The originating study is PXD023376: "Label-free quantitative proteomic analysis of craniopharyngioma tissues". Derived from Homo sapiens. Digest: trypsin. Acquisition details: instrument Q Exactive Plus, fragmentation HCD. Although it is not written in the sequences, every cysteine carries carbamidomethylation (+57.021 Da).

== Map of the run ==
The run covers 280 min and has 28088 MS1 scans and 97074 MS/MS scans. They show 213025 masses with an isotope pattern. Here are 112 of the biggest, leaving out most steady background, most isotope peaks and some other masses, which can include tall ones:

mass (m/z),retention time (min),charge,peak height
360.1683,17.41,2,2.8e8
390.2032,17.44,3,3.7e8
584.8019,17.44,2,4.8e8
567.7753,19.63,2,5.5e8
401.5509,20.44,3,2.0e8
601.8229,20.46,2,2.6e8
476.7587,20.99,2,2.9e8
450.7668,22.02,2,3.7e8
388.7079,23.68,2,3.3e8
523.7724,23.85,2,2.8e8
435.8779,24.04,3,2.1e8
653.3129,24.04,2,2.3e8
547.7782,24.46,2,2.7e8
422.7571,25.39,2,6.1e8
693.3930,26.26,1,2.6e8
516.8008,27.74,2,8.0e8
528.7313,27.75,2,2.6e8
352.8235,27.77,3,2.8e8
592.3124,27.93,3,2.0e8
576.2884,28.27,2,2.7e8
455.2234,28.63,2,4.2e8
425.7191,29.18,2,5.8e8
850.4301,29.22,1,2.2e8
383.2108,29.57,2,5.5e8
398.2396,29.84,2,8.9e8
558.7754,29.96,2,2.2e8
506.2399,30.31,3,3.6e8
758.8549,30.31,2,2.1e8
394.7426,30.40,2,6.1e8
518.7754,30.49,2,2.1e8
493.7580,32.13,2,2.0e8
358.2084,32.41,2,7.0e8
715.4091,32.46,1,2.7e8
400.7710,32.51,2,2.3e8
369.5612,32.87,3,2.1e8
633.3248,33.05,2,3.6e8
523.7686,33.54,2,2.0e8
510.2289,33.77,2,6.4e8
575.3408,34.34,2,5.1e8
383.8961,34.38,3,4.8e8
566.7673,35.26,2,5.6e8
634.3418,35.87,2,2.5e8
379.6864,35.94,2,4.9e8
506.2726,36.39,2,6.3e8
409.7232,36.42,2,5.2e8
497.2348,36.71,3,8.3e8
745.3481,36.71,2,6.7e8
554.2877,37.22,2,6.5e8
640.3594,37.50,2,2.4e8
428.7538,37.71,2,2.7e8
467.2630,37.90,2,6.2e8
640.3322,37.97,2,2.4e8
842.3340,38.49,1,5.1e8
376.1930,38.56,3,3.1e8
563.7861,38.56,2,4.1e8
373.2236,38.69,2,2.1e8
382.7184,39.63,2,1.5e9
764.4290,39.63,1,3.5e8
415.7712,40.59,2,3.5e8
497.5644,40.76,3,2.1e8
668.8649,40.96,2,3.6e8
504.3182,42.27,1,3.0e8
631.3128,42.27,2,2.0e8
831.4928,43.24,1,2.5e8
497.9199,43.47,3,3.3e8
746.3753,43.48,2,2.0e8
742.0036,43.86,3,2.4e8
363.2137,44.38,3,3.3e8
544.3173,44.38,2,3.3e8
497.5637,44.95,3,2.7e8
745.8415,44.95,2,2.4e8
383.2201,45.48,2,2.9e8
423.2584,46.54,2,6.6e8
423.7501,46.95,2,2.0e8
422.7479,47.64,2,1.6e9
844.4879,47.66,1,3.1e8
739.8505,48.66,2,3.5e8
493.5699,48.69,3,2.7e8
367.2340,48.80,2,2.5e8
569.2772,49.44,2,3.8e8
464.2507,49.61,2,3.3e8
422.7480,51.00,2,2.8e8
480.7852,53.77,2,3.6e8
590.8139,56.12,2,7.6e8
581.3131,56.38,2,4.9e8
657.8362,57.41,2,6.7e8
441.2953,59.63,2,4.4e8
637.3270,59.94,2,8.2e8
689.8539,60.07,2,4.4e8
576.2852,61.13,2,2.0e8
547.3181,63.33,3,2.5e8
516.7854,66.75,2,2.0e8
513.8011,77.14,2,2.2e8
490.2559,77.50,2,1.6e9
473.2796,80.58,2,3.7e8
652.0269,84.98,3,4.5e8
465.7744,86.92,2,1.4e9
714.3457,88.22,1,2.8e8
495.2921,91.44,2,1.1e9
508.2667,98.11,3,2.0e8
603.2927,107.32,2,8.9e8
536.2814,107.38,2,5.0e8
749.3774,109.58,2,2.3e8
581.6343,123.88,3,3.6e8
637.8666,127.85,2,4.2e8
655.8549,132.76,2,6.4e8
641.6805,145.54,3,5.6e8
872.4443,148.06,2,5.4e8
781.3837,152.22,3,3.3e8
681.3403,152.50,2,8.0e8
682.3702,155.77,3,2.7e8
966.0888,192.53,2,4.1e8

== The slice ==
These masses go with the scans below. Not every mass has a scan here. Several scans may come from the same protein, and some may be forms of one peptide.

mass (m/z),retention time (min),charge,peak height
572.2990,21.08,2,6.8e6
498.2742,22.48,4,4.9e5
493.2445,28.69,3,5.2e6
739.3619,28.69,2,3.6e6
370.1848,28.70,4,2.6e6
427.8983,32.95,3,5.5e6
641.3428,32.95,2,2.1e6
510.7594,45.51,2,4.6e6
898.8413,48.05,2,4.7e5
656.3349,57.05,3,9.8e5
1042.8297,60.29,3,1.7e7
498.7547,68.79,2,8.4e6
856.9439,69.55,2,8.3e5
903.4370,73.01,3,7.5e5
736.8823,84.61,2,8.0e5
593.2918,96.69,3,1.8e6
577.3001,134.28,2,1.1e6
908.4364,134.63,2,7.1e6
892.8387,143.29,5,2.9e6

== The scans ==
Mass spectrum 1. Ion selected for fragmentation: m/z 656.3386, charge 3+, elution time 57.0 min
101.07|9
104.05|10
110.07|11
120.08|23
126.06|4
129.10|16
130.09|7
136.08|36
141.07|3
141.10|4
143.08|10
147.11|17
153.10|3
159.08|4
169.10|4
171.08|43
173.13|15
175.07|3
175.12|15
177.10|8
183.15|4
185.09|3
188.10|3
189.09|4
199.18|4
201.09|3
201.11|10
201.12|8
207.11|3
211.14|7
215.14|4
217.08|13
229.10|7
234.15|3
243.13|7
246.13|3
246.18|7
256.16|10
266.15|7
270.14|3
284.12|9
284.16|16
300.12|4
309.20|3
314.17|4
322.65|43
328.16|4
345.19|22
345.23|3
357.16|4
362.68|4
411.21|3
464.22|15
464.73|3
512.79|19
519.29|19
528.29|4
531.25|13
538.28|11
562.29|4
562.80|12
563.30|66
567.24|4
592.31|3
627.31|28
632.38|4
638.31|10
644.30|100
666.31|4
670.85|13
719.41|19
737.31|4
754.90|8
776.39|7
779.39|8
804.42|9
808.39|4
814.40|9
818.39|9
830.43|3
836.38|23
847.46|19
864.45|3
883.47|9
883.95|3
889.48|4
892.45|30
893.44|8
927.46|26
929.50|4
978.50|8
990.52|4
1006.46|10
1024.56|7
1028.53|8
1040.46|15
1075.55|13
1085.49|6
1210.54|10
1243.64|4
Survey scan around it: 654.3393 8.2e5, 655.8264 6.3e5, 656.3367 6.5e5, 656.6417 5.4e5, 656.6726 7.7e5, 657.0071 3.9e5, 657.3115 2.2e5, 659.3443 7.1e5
Suggested sequence: KENSPAPPAPMQSISSGIR - 0.99
Source protein: Transmembrane protein 184A (TMEM184A, Q6ZMB5)
Annotation: 101.07 -> Q immonium, 104.05 -> M immonium, 175.12 -> y1, 345.23 -> y3, 362.68 -> b7 2+, 411.21 -> b8 2+, 519.29 -> y5, 538.28 -> y10 2+, 627.31 -> b6, 632.38 -> y6, 670.85 -> y13 2+, 719.41 -> y7, 754.90 -> y15 2+, 830.43 -> y8-NH3, 847.46 -> y8, 892.45 -> b9, 978.50 -> y9, 1075.55 -> y10, 1243.64 -> y12

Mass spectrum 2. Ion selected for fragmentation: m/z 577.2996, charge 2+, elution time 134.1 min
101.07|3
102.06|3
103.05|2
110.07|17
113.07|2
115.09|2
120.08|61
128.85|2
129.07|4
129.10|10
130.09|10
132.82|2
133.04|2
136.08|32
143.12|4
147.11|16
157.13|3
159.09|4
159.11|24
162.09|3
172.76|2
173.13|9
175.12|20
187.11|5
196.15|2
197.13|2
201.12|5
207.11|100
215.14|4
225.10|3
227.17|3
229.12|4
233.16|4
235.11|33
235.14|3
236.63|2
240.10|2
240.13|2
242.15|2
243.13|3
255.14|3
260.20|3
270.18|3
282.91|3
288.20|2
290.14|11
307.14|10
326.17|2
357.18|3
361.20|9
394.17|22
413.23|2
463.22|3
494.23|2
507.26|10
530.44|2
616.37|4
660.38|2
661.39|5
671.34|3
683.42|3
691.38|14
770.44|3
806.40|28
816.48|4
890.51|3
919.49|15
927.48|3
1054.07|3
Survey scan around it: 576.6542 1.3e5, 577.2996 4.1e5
Suggested sequence: SFLDLALSCK - 0.99
Source protein: Phospholipid-transporting ATPase IB (ATP8A2, Q9NTI2)
Annotation: 120.08 -> F immonium, 129.10 -> y1-H2O, 130.09 -> y1-NH3, 133.04 -> C(cam) immonium, 147.11 -> y1, 173.13 -> int. LS-CO, 201.12 -> int. LS, 207.11 -> a2, 229.12 -> int. LD, 235.11 -> b2, 307.14 -> y2, 394.17 -> y3, 463.22 -> b4, 507.26 -> y4, 691.38 -> y6, 806.40 -> y7, 919.49 -> y8

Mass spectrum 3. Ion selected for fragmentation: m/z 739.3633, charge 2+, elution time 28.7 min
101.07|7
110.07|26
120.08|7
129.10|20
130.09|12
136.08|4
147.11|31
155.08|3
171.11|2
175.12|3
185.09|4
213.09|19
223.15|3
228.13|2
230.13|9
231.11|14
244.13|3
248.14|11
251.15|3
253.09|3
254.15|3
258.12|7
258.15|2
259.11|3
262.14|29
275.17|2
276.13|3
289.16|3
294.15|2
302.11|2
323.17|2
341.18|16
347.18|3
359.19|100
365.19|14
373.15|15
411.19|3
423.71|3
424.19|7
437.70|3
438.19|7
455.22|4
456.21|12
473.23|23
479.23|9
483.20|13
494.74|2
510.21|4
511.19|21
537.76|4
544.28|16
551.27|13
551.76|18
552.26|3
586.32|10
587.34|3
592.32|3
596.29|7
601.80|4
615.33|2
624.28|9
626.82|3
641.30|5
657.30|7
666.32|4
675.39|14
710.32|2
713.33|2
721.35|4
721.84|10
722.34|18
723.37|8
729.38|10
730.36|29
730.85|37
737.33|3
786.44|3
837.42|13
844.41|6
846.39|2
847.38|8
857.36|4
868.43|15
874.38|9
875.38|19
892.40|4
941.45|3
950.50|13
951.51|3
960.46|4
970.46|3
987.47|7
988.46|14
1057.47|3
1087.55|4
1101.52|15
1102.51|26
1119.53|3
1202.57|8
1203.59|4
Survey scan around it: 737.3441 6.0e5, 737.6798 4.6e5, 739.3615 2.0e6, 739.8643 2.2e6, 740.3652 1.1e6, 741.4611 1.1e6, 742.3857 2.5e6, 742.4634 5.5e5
Suggested sequence: QFDHLNHLNPDK - 0.99
Source protein: Nucleobindin-2 (NUCB2, P80303)
Annotation: 101.07 -> a1, 110.07 -> H immonium, 120.08 -> F immonium, 129.10 -> y1-H2O, 130.09 -> y1-NH3, 147.11 -> y1, 185.09 -> int. PD-CO, 213.09 -> int. PD, 223.15 -> int. HL-CO, 228.13 -> int. LN, 244.13 -> y2-H2O, 248.14 -> a2, 251.15 -> int. HL, 253.09 -> int. DH, 258.12 -> b2-H2O, 259.11 -> b2-NH3, 262.14 -> y2, 276.13 -> b2, 341.18 -> y3-H2O, 359.19 -> y3, 365.19 -> int. HLN, 373.15 -> b3-H2O, 437.70 -> b7-H2O 2+, 438.19 -> b7-NH3 2+, 455.22 -> y4-H2O, 456.21 -> y4-NH3, 473.23 -> y4, 479.23 -> int. NHLN, 494.74 -> b8-NH3 2+, 510.21 -> b4-H2O, 511.19 -> b4-NH3, 544.28 -> y9 2+, 551.27 -> b9-H2O 2+, 551.76 -> b9-NH3 2+, 586.32 -> y5, 601.80 -> y10 2+, 624.28 -> b5-NH3, 641.30 -> b5, 657.30 -> b11-H2O 2+, 666.32 -> b11 2+, 723.37 -> y6, 730.36 -> prec-H2O 2+, 730.85 -> prec-NH3 2+, 737.33 -> b6-H2O, 837.42 -> y7, 874.38 -> b7-H2O, 875.38 -> b7-NH3, 892.40 -> b7, 950.50 -> y8, 987.47 -> b8-H2O, 988.46 -> b8-NH3, 1087.55 -> y9, 1101.52 -> b9-H2O, 1102.51 -> b9-NH3, 1119.53 -> b9, 1202.57 -> y10

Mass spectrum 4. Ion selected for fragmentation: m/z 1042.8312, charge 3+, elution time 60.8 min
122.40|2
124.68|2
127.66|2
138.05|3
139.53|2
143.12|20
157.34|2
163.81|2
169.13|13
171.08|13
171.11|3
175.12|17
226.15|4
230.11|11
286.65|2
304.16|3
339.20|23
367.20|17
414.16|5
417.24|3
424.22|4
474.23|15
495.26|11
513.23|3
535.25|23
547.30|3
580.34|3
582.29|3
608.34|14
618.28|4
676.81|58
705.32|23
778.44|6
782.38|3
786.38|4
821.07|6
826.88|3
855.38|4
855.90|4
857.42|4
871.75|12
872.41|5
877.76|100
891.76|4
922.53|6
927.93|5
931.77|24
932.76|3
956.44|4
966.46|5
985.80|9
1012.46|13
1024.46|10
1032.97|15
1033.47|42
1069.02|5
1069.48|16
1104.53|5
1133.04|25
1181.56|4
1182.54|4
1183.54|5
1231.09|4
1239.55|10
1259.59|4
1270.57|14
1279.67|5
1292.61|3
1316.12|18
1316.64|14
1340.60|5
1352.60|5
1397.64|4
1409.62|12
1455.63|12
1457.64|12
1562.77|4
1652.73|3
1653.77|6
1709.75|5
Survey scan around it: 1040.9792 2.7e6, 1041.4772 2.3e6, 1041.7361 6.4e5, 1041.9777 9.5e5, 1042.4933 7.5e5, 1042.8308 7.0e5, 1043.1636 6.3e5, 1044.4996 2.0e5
Suggested sequence: EWLRFQEAEYKFFEHHSTWAQAQR at M+2 - 0.25
Source protein: C-type mannose receptor 2 (MRC2, Q9UBG0), if the peptide is right
Annotation: 175.12 -> y1, 474.23 -> y8 2+, 676.81 -> b10 2+, 1012.46 -> b15-NH3 2+, 1024.46 -> y16-NH3 2+, 1032.97 -> y16 2+, 1033.47 -> y16 2+ 13C, 1183.54 -> b18 2+, 1270.57 -> y20 2+, 1352.60 -> b10

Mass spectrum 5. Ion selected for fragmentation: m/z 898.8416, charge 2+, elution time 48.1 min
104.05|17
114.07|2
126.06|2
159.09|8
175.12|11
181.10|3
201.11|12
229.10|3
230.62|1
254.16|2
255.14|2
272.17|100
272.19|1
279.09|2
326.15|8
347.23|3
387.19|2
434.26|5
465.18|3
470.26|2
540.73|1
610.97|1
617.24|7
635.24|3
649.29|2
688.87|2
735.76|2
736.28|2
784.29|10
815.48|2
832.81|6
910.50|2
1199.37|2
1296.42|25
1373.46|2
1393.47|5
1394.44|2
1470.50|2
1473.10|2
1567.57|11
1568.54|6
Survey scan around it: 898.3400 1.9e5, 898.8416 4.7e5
Suggested sequence: MPPPCSDSCDFDDPR at M+1 - 0.99
Source protein: Phospholipid-transporting ATPase IB (ATP8A2, Q9NTI2)
Annotation: 104.05 -> M immonium, 175.12 -> y1, 201.11 -> a2, 229.10 -> b2, 254.16 -> y2-H2O, 255.14 -> y2-NH3, 272.17 -> y2, 326.15 -> b3, 387.19 -> y3, 649.29 -> y5, 735.76 -> y12 2+, 784.29 -> y13 2+, 832.81 -> y14 2+, 1373.46 -> y11, 1470.50 -> y12, 1567.57 -> y13

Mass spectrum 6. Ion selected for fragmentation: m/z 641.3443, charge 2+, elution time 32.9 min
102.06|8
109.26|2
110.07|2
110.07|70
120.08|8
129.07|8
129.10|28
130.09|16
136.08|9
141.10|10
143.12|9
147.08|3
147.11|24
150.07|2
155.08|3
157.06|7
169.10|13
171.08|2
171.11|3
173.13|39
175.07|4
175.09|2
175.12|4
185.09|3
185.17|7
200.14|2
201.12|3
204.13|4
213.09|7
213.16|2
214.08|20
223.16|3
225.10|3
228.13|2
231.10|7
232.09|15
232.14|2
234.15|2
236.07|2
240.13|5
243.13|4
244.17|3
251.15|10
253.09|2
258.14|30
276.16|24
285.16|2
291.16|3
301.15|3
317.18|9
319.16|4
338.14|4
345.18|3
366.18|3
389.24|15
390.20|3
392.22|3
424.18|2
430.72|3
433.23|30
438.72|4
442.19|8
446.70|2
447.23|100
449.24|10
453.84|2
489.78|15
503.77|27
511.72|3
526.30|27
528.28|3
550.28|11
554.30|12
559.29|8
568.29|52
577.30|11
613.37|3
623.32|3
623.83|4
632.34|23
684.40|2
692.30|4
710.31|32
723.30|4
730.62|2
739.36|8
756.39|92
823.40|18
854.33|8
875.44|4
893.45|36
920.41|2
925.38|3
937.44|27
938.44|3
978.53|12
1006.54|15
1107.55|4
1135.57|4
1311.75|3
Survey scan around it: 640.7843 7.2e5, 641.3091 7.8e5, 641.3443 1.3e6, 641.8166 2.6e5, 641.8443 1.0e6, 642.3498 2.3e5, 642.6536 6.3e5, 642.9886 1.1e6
Suggested sequence: REELLDHLEK - 0.99
Source protein: Tropomodulin-1 (TMOD1, P28289)
Annotation: 102.06 -> E immonium, 110.07 -> H immonium, 129.10 -> y1-H2O, 130.09 -> y1-NH3, 147.11 -> y1, 223.16 -> int. HL-CO, 225.10 -> int. DH-CO, 243.13 -> int. EL, 251.15 -> int. HL, 253.09 -> int. DH, 258.14 -> y2-H2O, 276.16 -> y2, 366.18 -> int. LDH, 389.24 -> y3, 438.72 -> b7-NH3 2+, 447.23 -> b7 2+, 503.77 -> b8 2+, 526.30 -> y4, 528.28 -> b4, 559.29 -> b9-H2O 2+, 568.29 -> b9 2+, 632.34 -> prec-H2O 2+, 739.36 -> b6-NH3, 756.39 -> b6, 875.44 -> b7-H2O, 893.45 -> b7, 978.53 -> y8-H2O, 1006.54 -> b8, 1135.57 -> b9

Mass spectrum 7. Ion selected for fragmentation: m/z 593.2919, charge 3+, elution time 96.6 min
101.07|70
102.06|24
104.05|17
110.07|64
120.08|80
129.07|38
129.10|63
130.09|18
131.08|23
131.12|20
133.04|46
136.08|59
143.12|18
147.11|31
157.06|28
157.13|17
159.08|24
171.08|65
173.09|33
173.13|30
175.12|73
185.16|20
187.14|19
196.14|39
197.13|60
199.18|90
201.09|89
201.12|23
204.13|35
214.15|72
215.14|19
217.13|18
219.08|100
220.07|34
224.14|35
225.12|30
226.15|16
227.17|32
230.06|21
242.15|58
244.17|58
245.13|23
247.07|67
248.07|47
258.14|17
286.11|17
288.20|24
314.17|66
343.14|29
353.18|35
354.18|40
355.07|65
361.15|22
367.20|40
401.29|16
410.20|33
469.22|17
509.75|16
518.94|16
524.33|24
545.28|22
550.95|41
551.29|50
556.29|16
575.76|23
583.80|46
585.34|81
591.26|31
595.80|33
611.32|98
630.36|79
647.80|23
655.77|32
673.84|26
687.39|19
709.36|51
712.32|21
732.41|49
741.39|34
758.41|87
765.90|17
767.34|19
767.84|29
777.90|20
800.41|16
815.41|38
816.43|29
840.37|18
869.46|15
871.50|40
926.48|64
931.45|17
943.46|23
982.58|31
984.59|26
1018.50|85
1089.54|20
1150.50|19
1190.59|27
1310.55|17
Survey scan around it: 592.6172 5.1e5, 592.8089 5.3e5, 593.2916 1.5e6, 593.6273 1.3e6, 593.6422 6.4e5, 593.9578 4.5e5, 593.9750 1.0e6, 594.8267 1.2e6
Suggested sequence: CSIAGVTYGHFPELAR - 0.99
Source protein: Phospholipid-transporting ATPase IB (ATP8A2, Q9NTI2)
Annotation: 102.06 -> E immonium, 110.07 -> H immonium, 120.08 -> F immonium, 133.04 -> a1, 136.08 -> Y immonium, 175.12 -> y1, 220.07 -> a2, 230.06 -> b2-H2O, 242.15 -> int. IAG, 248.07 -> b2, 258.14 -> int. GVT, 314.17 -> int. ELA, 343.14 -> b3-H2O, 361.15 -> b3, 545.28 -> y9 2+, 585.34 -> y5, 595.80 -> y10 2+, 673.84 -> y12 2+, 709.36 -> y13 2+, 732.41 -> y6, 765.90 -> y14 2+, 800.41 -> y15-H2O 2+, 869.46 -> y7, 926.48 -> y8, 1089.54 -> y9, 1190.59 -> y10

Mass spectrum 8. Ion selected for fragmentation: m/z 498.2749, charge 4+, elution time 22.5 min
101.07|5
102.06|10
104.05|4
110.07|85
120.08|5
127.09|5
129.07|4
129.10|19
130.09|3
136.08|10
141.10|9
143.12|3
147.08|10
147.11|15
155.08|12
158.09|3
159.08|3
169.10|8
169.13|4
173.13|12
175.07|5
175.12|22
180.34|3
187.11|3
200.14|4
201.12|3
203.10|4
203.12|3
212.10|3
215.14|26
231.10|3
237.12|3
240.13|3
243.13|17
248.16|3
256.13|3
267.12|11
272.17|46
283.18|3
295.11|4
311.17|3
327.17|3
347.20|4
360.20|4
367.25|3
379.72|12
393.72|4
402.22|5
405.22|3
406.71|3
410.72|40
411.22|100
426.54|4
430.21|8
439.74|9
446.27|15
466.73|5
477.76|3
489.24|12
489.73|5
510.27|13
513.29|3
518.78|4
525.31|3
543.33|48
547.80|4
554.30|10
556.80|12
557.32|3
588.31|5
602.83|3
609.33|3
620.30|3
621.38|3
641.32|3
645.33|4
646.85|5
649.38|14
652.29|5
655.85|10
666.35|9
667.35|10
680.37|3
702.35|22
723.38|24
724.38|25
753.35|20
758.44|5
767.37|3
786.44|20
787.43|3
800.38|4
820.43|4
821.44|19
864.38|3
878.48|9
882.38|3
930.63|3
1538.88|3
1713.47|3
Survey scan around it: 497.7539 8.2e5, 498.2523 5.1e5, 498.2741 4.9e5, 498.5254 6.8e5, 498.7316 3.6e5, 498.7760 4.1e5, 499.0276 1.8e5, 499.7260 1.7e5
Suggested sequence: PIRPGQHPAASPTHPSAIR - 0.99
Source protein: Kinesin-1 heavy chain (KIF5B, P33176)
Annotation: 101.07 -> Q immonium, 110.07 -> H immonium, 158.09 -> y1-NH3, 175.12 -> y1, 240.13 -> int. PAA, 256.13 -> int. ASP, 272.17 -> y5 2+, 327.17 -> int. PAAS, 367.25 -> b3, 393.72 -> b7 2+, 402.22 -> y12 3+, 406.71 -> y16 4+, 439.74 -> y8 2+, 446.27 -> y4, 477.76 -> b9 2+, 510.27 -> y10-NH3 2+, 513.29 -> b10 2+, 518.78 -> y10 2+, 525.31 -> y5-H2O, 543.33 -> y5, 547.80 -> b11-H2O 2+, 554.30 -> y11 2+, 556.80 -> b11 2+, 602.83 -> y12 2+, 621.38 -> a6, 646.85 -> b13-H2O 2+, 649.38 -> b6, 655.85 -> b13 2+, 680.37 -> y6, 724.38 -> b14 2+, 758.44 -> a7, 786.44 -> b7, 878.48 -> y8

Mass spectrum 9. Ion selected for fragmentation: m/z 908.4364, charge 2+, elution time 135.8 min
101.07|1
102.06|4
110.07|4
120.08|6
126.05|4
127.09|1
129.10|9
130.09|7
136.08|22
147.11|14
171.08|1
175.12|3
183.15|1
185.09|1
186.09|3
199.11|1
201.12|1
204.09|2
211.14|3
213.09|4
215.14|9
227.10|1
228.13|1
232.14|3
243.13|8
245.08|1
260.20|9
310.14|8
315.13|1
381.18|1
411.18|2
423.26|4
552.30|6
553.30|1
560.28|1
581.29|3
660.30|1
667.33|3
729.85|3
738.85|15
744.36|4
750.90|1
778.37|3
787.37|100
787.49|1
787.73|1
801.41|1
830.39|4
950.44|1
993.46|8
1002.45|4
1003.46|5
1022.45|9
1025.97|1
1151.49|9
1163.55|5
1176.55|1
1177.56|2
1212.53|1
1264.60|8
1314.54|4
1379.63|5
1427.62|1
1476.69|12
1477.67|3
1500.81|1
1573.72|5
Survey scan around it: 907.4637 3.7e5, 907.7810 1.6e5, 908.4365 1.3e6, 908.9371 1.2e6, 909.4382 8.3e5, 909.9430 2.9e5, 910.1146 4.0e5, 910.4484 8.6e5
Suggested sequence: IEPPDTGLYYDEYLK - 0.99
Source protein: Nucleobindin-2 (NUCB2, P80303)
Annotation: 102.06 -> E immonium, 129.10 -> y1-H2O, 130.09 -> y1-NH3, 136.08 -> Y immonium, 147.11 -> y1, 185.09 -> int. PD-CO, 199.11 -> int. EP-CO, 213.09 -> int. PD, 215.14 -> a2, 227.10 -> int. EP, 243.13 -> b2, 245.08 -> int. DE, 260.20 -> y2, 310.14 -> int. PPD, 411.18 -> int. PPDT, 423.26 -> y3, 552.30 -> y4, 581.29 -> int. PPDTGL, 667.33 -> y5, 729.85 -> y12-H2O 2+, 738.85 -> y12 2+, 778.37 -> y13-H2O 2+, 787.37 -> y13 2+, 830.39 -> y6, 993.46 -> y7, 1163.55 -> y9, 1264.60 -> y10, 1379.63 -> y11, 1476.69 -> y12, 1573.72 -> y13

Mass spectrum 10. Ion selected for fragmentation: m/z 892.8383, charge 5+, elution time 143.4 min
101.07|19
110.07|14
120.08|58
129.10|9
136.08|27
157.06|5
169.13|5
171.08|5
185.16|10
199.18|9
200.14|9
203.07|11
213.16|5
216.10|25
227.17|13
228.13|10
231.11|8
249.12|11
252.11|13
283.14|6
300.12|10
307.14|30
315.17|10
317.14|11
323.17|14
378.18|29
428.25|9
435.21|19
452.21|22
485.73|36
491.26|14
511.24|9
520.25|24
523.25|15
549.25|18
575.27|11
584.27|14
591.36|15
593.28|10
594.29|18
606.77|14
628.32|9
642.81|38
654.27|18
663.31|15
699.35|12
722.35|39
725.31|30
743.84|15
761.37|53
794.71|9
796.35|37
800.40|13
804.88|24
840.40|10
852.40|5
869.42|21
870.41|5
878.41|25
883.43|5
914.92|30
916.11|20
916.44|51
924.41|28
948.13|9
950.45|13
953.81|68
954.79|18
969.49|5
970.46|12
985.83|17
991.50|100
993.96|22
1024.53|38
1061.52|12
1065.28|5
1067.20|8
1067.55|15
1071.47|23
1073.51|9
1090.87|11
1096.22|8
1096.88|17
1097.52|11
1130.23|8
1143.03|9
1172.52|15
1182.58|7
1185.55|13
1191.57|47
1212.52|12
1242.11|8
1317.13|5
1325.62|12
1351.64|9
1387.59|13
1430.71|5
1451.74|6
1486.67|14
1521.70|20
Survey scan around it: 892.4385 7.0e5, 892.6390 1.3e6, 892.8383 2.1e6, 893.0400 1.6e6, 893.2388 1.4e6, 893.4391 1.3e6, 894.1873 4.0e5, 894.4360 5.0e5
Suggested sequence: no reliable match

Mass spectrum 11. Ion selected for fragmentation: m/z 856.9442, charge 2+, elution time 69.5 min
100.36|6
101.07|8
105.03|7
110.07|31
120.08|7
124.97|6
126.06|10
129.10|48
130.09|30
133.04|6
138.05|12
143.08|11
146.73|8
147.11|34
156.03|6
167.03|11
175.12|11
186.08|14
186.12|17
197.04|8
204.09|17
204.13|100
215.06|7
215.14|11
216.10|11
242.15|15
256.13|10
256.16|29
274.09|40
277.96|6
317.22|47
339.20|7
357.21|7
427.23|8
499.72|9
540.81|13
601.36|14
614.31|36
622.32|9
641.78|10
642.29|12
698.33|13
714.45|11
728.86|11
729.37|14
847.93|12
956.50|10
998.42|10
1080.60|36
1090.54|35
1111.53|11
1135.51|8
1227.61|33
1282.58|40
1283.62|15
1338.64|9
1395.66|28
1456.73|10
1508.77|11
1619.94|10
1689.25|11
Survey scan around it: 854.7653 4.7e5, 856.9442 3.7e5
Suggested sequence: AAITQHCTDLGNLLGK at M+1 - 0.99
Source protein: Phospholipid-transporting ATPase IB (ATP8A2, Q9NTI2)
Annotation: 101.07 -> Q immonium, 110.07 -> H immonium, 129.10 -> y1-H2O, 130.09 -> y1-NH3, 133.04 -> C(cam) immonium, 143.08 -> b2, 147.11 -> y1, 186.12 -> y2-H2O, 204.13 -> y2, 215.14 -> int. IT, 256.16 -> b3, 317.22 -> y3, 339.20 -> b4-H2O, 357.21 -> b4, 499.72 -> b9 2+, 601.36 -> y6, 614.31 -> y11 2+, 622.32 -> b6, 698.33 -> b13 2+, 714.45 -> y7, 728.86 -> y13 2+, 729.37 -> y13 2+ 13C, 847.93 -> prec-NH3 2+, 998.42 -> b9, 1090.54 -> y10, 1111.53 -> b10, 1227.61 -> y11, 1282.58 -> b12, 1338.64 -> y12-NH3, 1395.66 -> b13, 1456.73 -> y13, 1508.77 -> b14

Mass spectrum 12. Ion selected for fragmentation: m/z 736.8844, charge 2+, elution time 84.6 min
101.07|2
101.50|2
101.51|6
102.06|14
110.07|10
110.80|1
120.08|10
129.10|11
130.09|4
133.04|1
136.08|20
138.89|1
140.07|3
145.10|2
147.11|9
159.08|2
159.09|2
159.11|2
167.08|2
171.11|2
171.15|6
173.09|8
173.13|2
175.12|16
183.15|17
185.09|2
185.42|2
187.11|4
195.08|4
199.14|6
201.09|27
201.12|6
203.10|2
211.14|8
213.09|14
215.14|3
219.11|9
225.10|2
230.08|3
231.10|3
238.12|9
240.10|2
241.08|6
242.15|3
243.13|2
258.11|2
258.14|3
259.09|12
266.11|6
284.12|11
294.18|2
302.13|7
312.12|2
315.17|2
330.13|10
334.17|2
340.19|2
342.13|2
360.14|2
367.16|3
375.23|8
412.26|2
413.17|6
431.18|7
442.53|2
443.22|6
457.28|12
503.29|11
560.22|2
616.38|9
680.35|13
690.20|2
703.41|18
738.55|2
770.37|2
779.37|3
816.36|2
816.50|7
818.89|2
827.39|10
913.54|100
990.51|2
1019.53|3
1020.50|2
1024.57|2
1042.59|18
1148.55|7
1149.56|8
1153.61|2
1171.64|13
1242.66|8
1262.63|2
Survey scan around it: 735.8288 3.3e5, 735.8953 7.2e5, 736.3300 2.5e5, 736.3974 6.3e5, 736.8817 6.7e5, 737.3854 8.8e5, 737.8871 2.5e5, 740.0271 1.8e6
Suggested sequence: ETAEEPLSIQSLR - 0.99
Source protein: BBSome complex member BBS1 (BBS1, Q8NFJ9)
Annotation: 101.07 -> Q immonium, 102.06 -> a1, 145.10 -> int. TA-CO, 173.09 -> int. TA, 173.13 -> int. LS-CO, 175.12 -> y1, 183.15 -> int. PL-CO, 201.09 -> int. AE, 201.12 -> int. LS, 203.10 -> a2, 211.14 -> int. PL, 213.09 -> b2-H2O, 231.10 -> b2, 241.08 -> int. EE-H2O, 242.15 -> int. IQ, 259.09 -> int. EE, 284.12 -> b3-H2O, 302.13 -> b3, 312.12 -> int. AEE-H2O, 330.13 -> int. AEE, 340.19 -> int. EPL, 375.23 -> y3, 413.17 -> b4-H2O, 431.18 -> b4, 457.28 -> y8 2+, 503.29 -> y4, 560.22 -> b5, 616.38 -> y5, 703.41 -> y6, 816.50 -> y7, 913.54 -> y8, 1024.57 -> y9-H2O, 1042.59 -> y9, 1153.61 -> y10-H2O, 1171.64 -> y10, 1242.66 -> y11

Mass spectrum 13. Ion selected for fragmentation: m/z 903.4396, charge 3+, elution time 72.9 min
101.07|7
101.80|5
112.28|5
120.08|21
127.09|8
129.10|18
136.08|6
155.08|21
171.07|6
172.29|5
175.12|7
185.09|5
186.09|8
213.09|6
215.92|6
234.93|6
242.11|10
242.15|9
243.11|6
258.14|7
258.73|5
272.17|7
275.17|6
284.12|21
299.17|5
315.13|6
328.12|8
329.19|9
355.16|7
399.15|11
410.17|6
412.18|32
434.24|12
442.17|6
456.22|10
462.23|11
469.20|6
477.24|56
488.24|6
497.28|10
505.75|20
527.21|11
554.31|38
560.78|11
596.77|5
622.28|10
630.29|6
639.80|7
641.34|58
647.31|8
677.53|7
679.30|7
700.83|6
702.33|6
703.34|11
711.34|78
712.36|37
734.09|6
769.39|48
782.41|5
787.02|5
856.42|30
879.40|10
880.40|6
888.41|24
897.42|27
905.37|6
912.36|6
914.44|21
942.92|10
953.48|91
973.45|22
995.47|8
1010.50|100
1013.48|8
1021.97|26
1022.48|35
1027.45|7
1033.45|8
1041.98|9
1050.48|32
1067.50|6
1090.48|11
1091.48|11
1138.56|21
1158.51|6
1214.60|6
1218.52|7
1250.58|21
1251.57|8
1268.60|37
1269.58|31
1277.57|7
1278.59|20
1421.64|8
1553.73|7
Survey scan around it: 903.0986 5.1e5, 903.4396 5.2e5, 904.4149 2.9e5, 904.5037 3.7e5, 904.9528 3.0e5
Suggested sequence: unassigned

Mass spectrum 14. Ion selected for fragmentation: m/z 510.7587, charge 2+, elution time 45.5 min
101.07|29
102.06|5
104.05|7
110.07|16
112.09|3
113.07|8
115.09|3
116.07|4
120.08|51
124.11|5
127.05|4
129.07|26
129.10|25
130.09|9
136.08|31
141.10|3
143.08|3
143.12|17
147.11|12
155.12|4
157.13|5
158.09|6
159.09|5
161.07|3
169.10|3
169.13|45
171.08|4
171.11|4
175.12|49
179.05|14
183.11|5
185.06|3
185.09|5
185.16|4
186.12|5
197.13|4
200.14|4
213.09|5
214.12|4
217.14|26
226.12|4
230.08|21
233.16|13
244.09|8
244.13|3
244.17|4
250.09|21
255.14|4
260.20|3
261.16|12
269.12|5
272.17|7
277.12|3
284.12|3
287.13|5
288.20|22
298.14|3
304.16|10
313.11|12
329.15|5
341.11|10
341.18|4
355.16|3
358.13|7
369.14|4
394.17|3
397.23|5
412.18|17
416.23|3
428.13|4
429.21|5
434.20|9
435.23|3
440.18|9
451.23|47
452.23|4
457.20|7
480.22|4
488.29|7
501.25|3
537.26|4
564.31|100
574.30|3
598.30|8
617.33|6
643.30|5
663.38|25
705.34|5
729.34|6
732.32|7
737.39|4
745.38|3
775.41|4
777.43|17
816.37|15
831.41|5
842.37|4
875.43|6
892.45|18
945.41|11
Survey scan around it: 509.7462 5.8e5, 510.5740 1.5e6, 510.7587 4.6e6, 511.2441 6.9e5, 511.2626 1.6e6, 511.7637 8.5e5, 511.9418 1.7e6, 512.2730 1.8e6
Suggested sequence: GADNVIFER - 0.99
Source protein: Phospholipid-transporting ATPase IB (ATP8A2, Q9NTI2)
Annotation: 101.07 -> a2, 102.06 -> E immonium, 112.09 -> R-NH3 immonium, 120.08 -> F immonium, 129.07 -> b2, 158.09 -> y1-NH3, 175.12 -> y1, 186.12 -> int. NV-CO, 214.12 -> int. NV, 230.08 -> int. DN, 233.16 -> int. IF-CO, 244.09 -> b3, 261.16 -> int. IF, 277.12 -> int. FE, 287.13 -> y2-NH3, 304.16 -> y2, 329.15 -> int. DNV, 341.11 -> b4-NH3, 358.13 -> b4, 429.21 -> a5, 434.20 -> y3-NH3, 440.18 -> b5-NH3, 451.23 -> y3, 457.20 -> b5, 564.31 -> y4, 663.38 -> y5, 777.43 -> y6, 875.43 -> y7-NH3, 892.45 -> y7

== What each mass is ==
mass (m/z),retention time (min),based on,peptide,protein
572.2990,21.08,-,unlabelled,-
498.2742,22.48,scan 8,PIRPGQHPAASPTHPSAIR,KIF5B
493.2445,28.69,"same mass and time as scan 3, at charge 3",QFDHLNHLNPDK,NUCB2
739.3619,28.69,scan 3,QFDHLNHLNPDK,NUCB2
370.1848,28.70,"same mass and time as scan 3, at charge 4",QFDHLNHLNPDK,NUCB2
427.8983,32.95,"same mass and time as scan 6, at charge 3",REELLDHLEK,TMOD1
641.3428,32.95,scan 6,REELLDHLEK,TMOD1
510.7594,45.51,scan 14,GADNVIFER,ATP8A2
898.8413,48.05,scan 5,MPPPCSDSCDFDDPR at M+1,ATP8A2
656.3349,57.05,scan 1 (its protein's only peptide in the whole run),KENSPAPPAPMQSISSGIR,TMEM184A (rests on one peptide)
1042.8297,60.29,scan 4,EWLRFQEAEYKFFEHHSTWAQAQR at M+2 (only a guess),"MRC2, if the peptide is right"
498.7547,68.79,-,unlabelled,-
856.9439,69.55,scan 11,AAITQHCTDLGNLLGK at M+1,ATP8A2
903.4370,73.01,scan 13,unlabelled,-
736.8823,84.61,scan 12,ETAEEPLSIQSLR,BBS1
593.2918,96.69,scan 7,CSIAGVTYGHFPELAR,ATP8A2
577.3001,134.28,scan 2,SFLDLALSCK,ATP8A2
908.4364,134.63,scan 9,IEPPDTGLYYDEYLK,NUCB2
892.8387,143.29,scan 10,unlabelled,-

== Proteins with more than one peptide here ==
- Scans 2, 5, 7, 11 and 14: 5 peptides of Phospholipid-transporting ATPase IB (ATP8A2, Q9NTI2). These scans cover residues 443-458, 468-482, 593-601, 741-756 and 780-789 of its 1188 residues.
- Scans 3 and 9: 2 peptides of Nucleobindin-2 (NUCB2, P80303). These scans cover residues 45-59 and 138-149 of its 420 residues.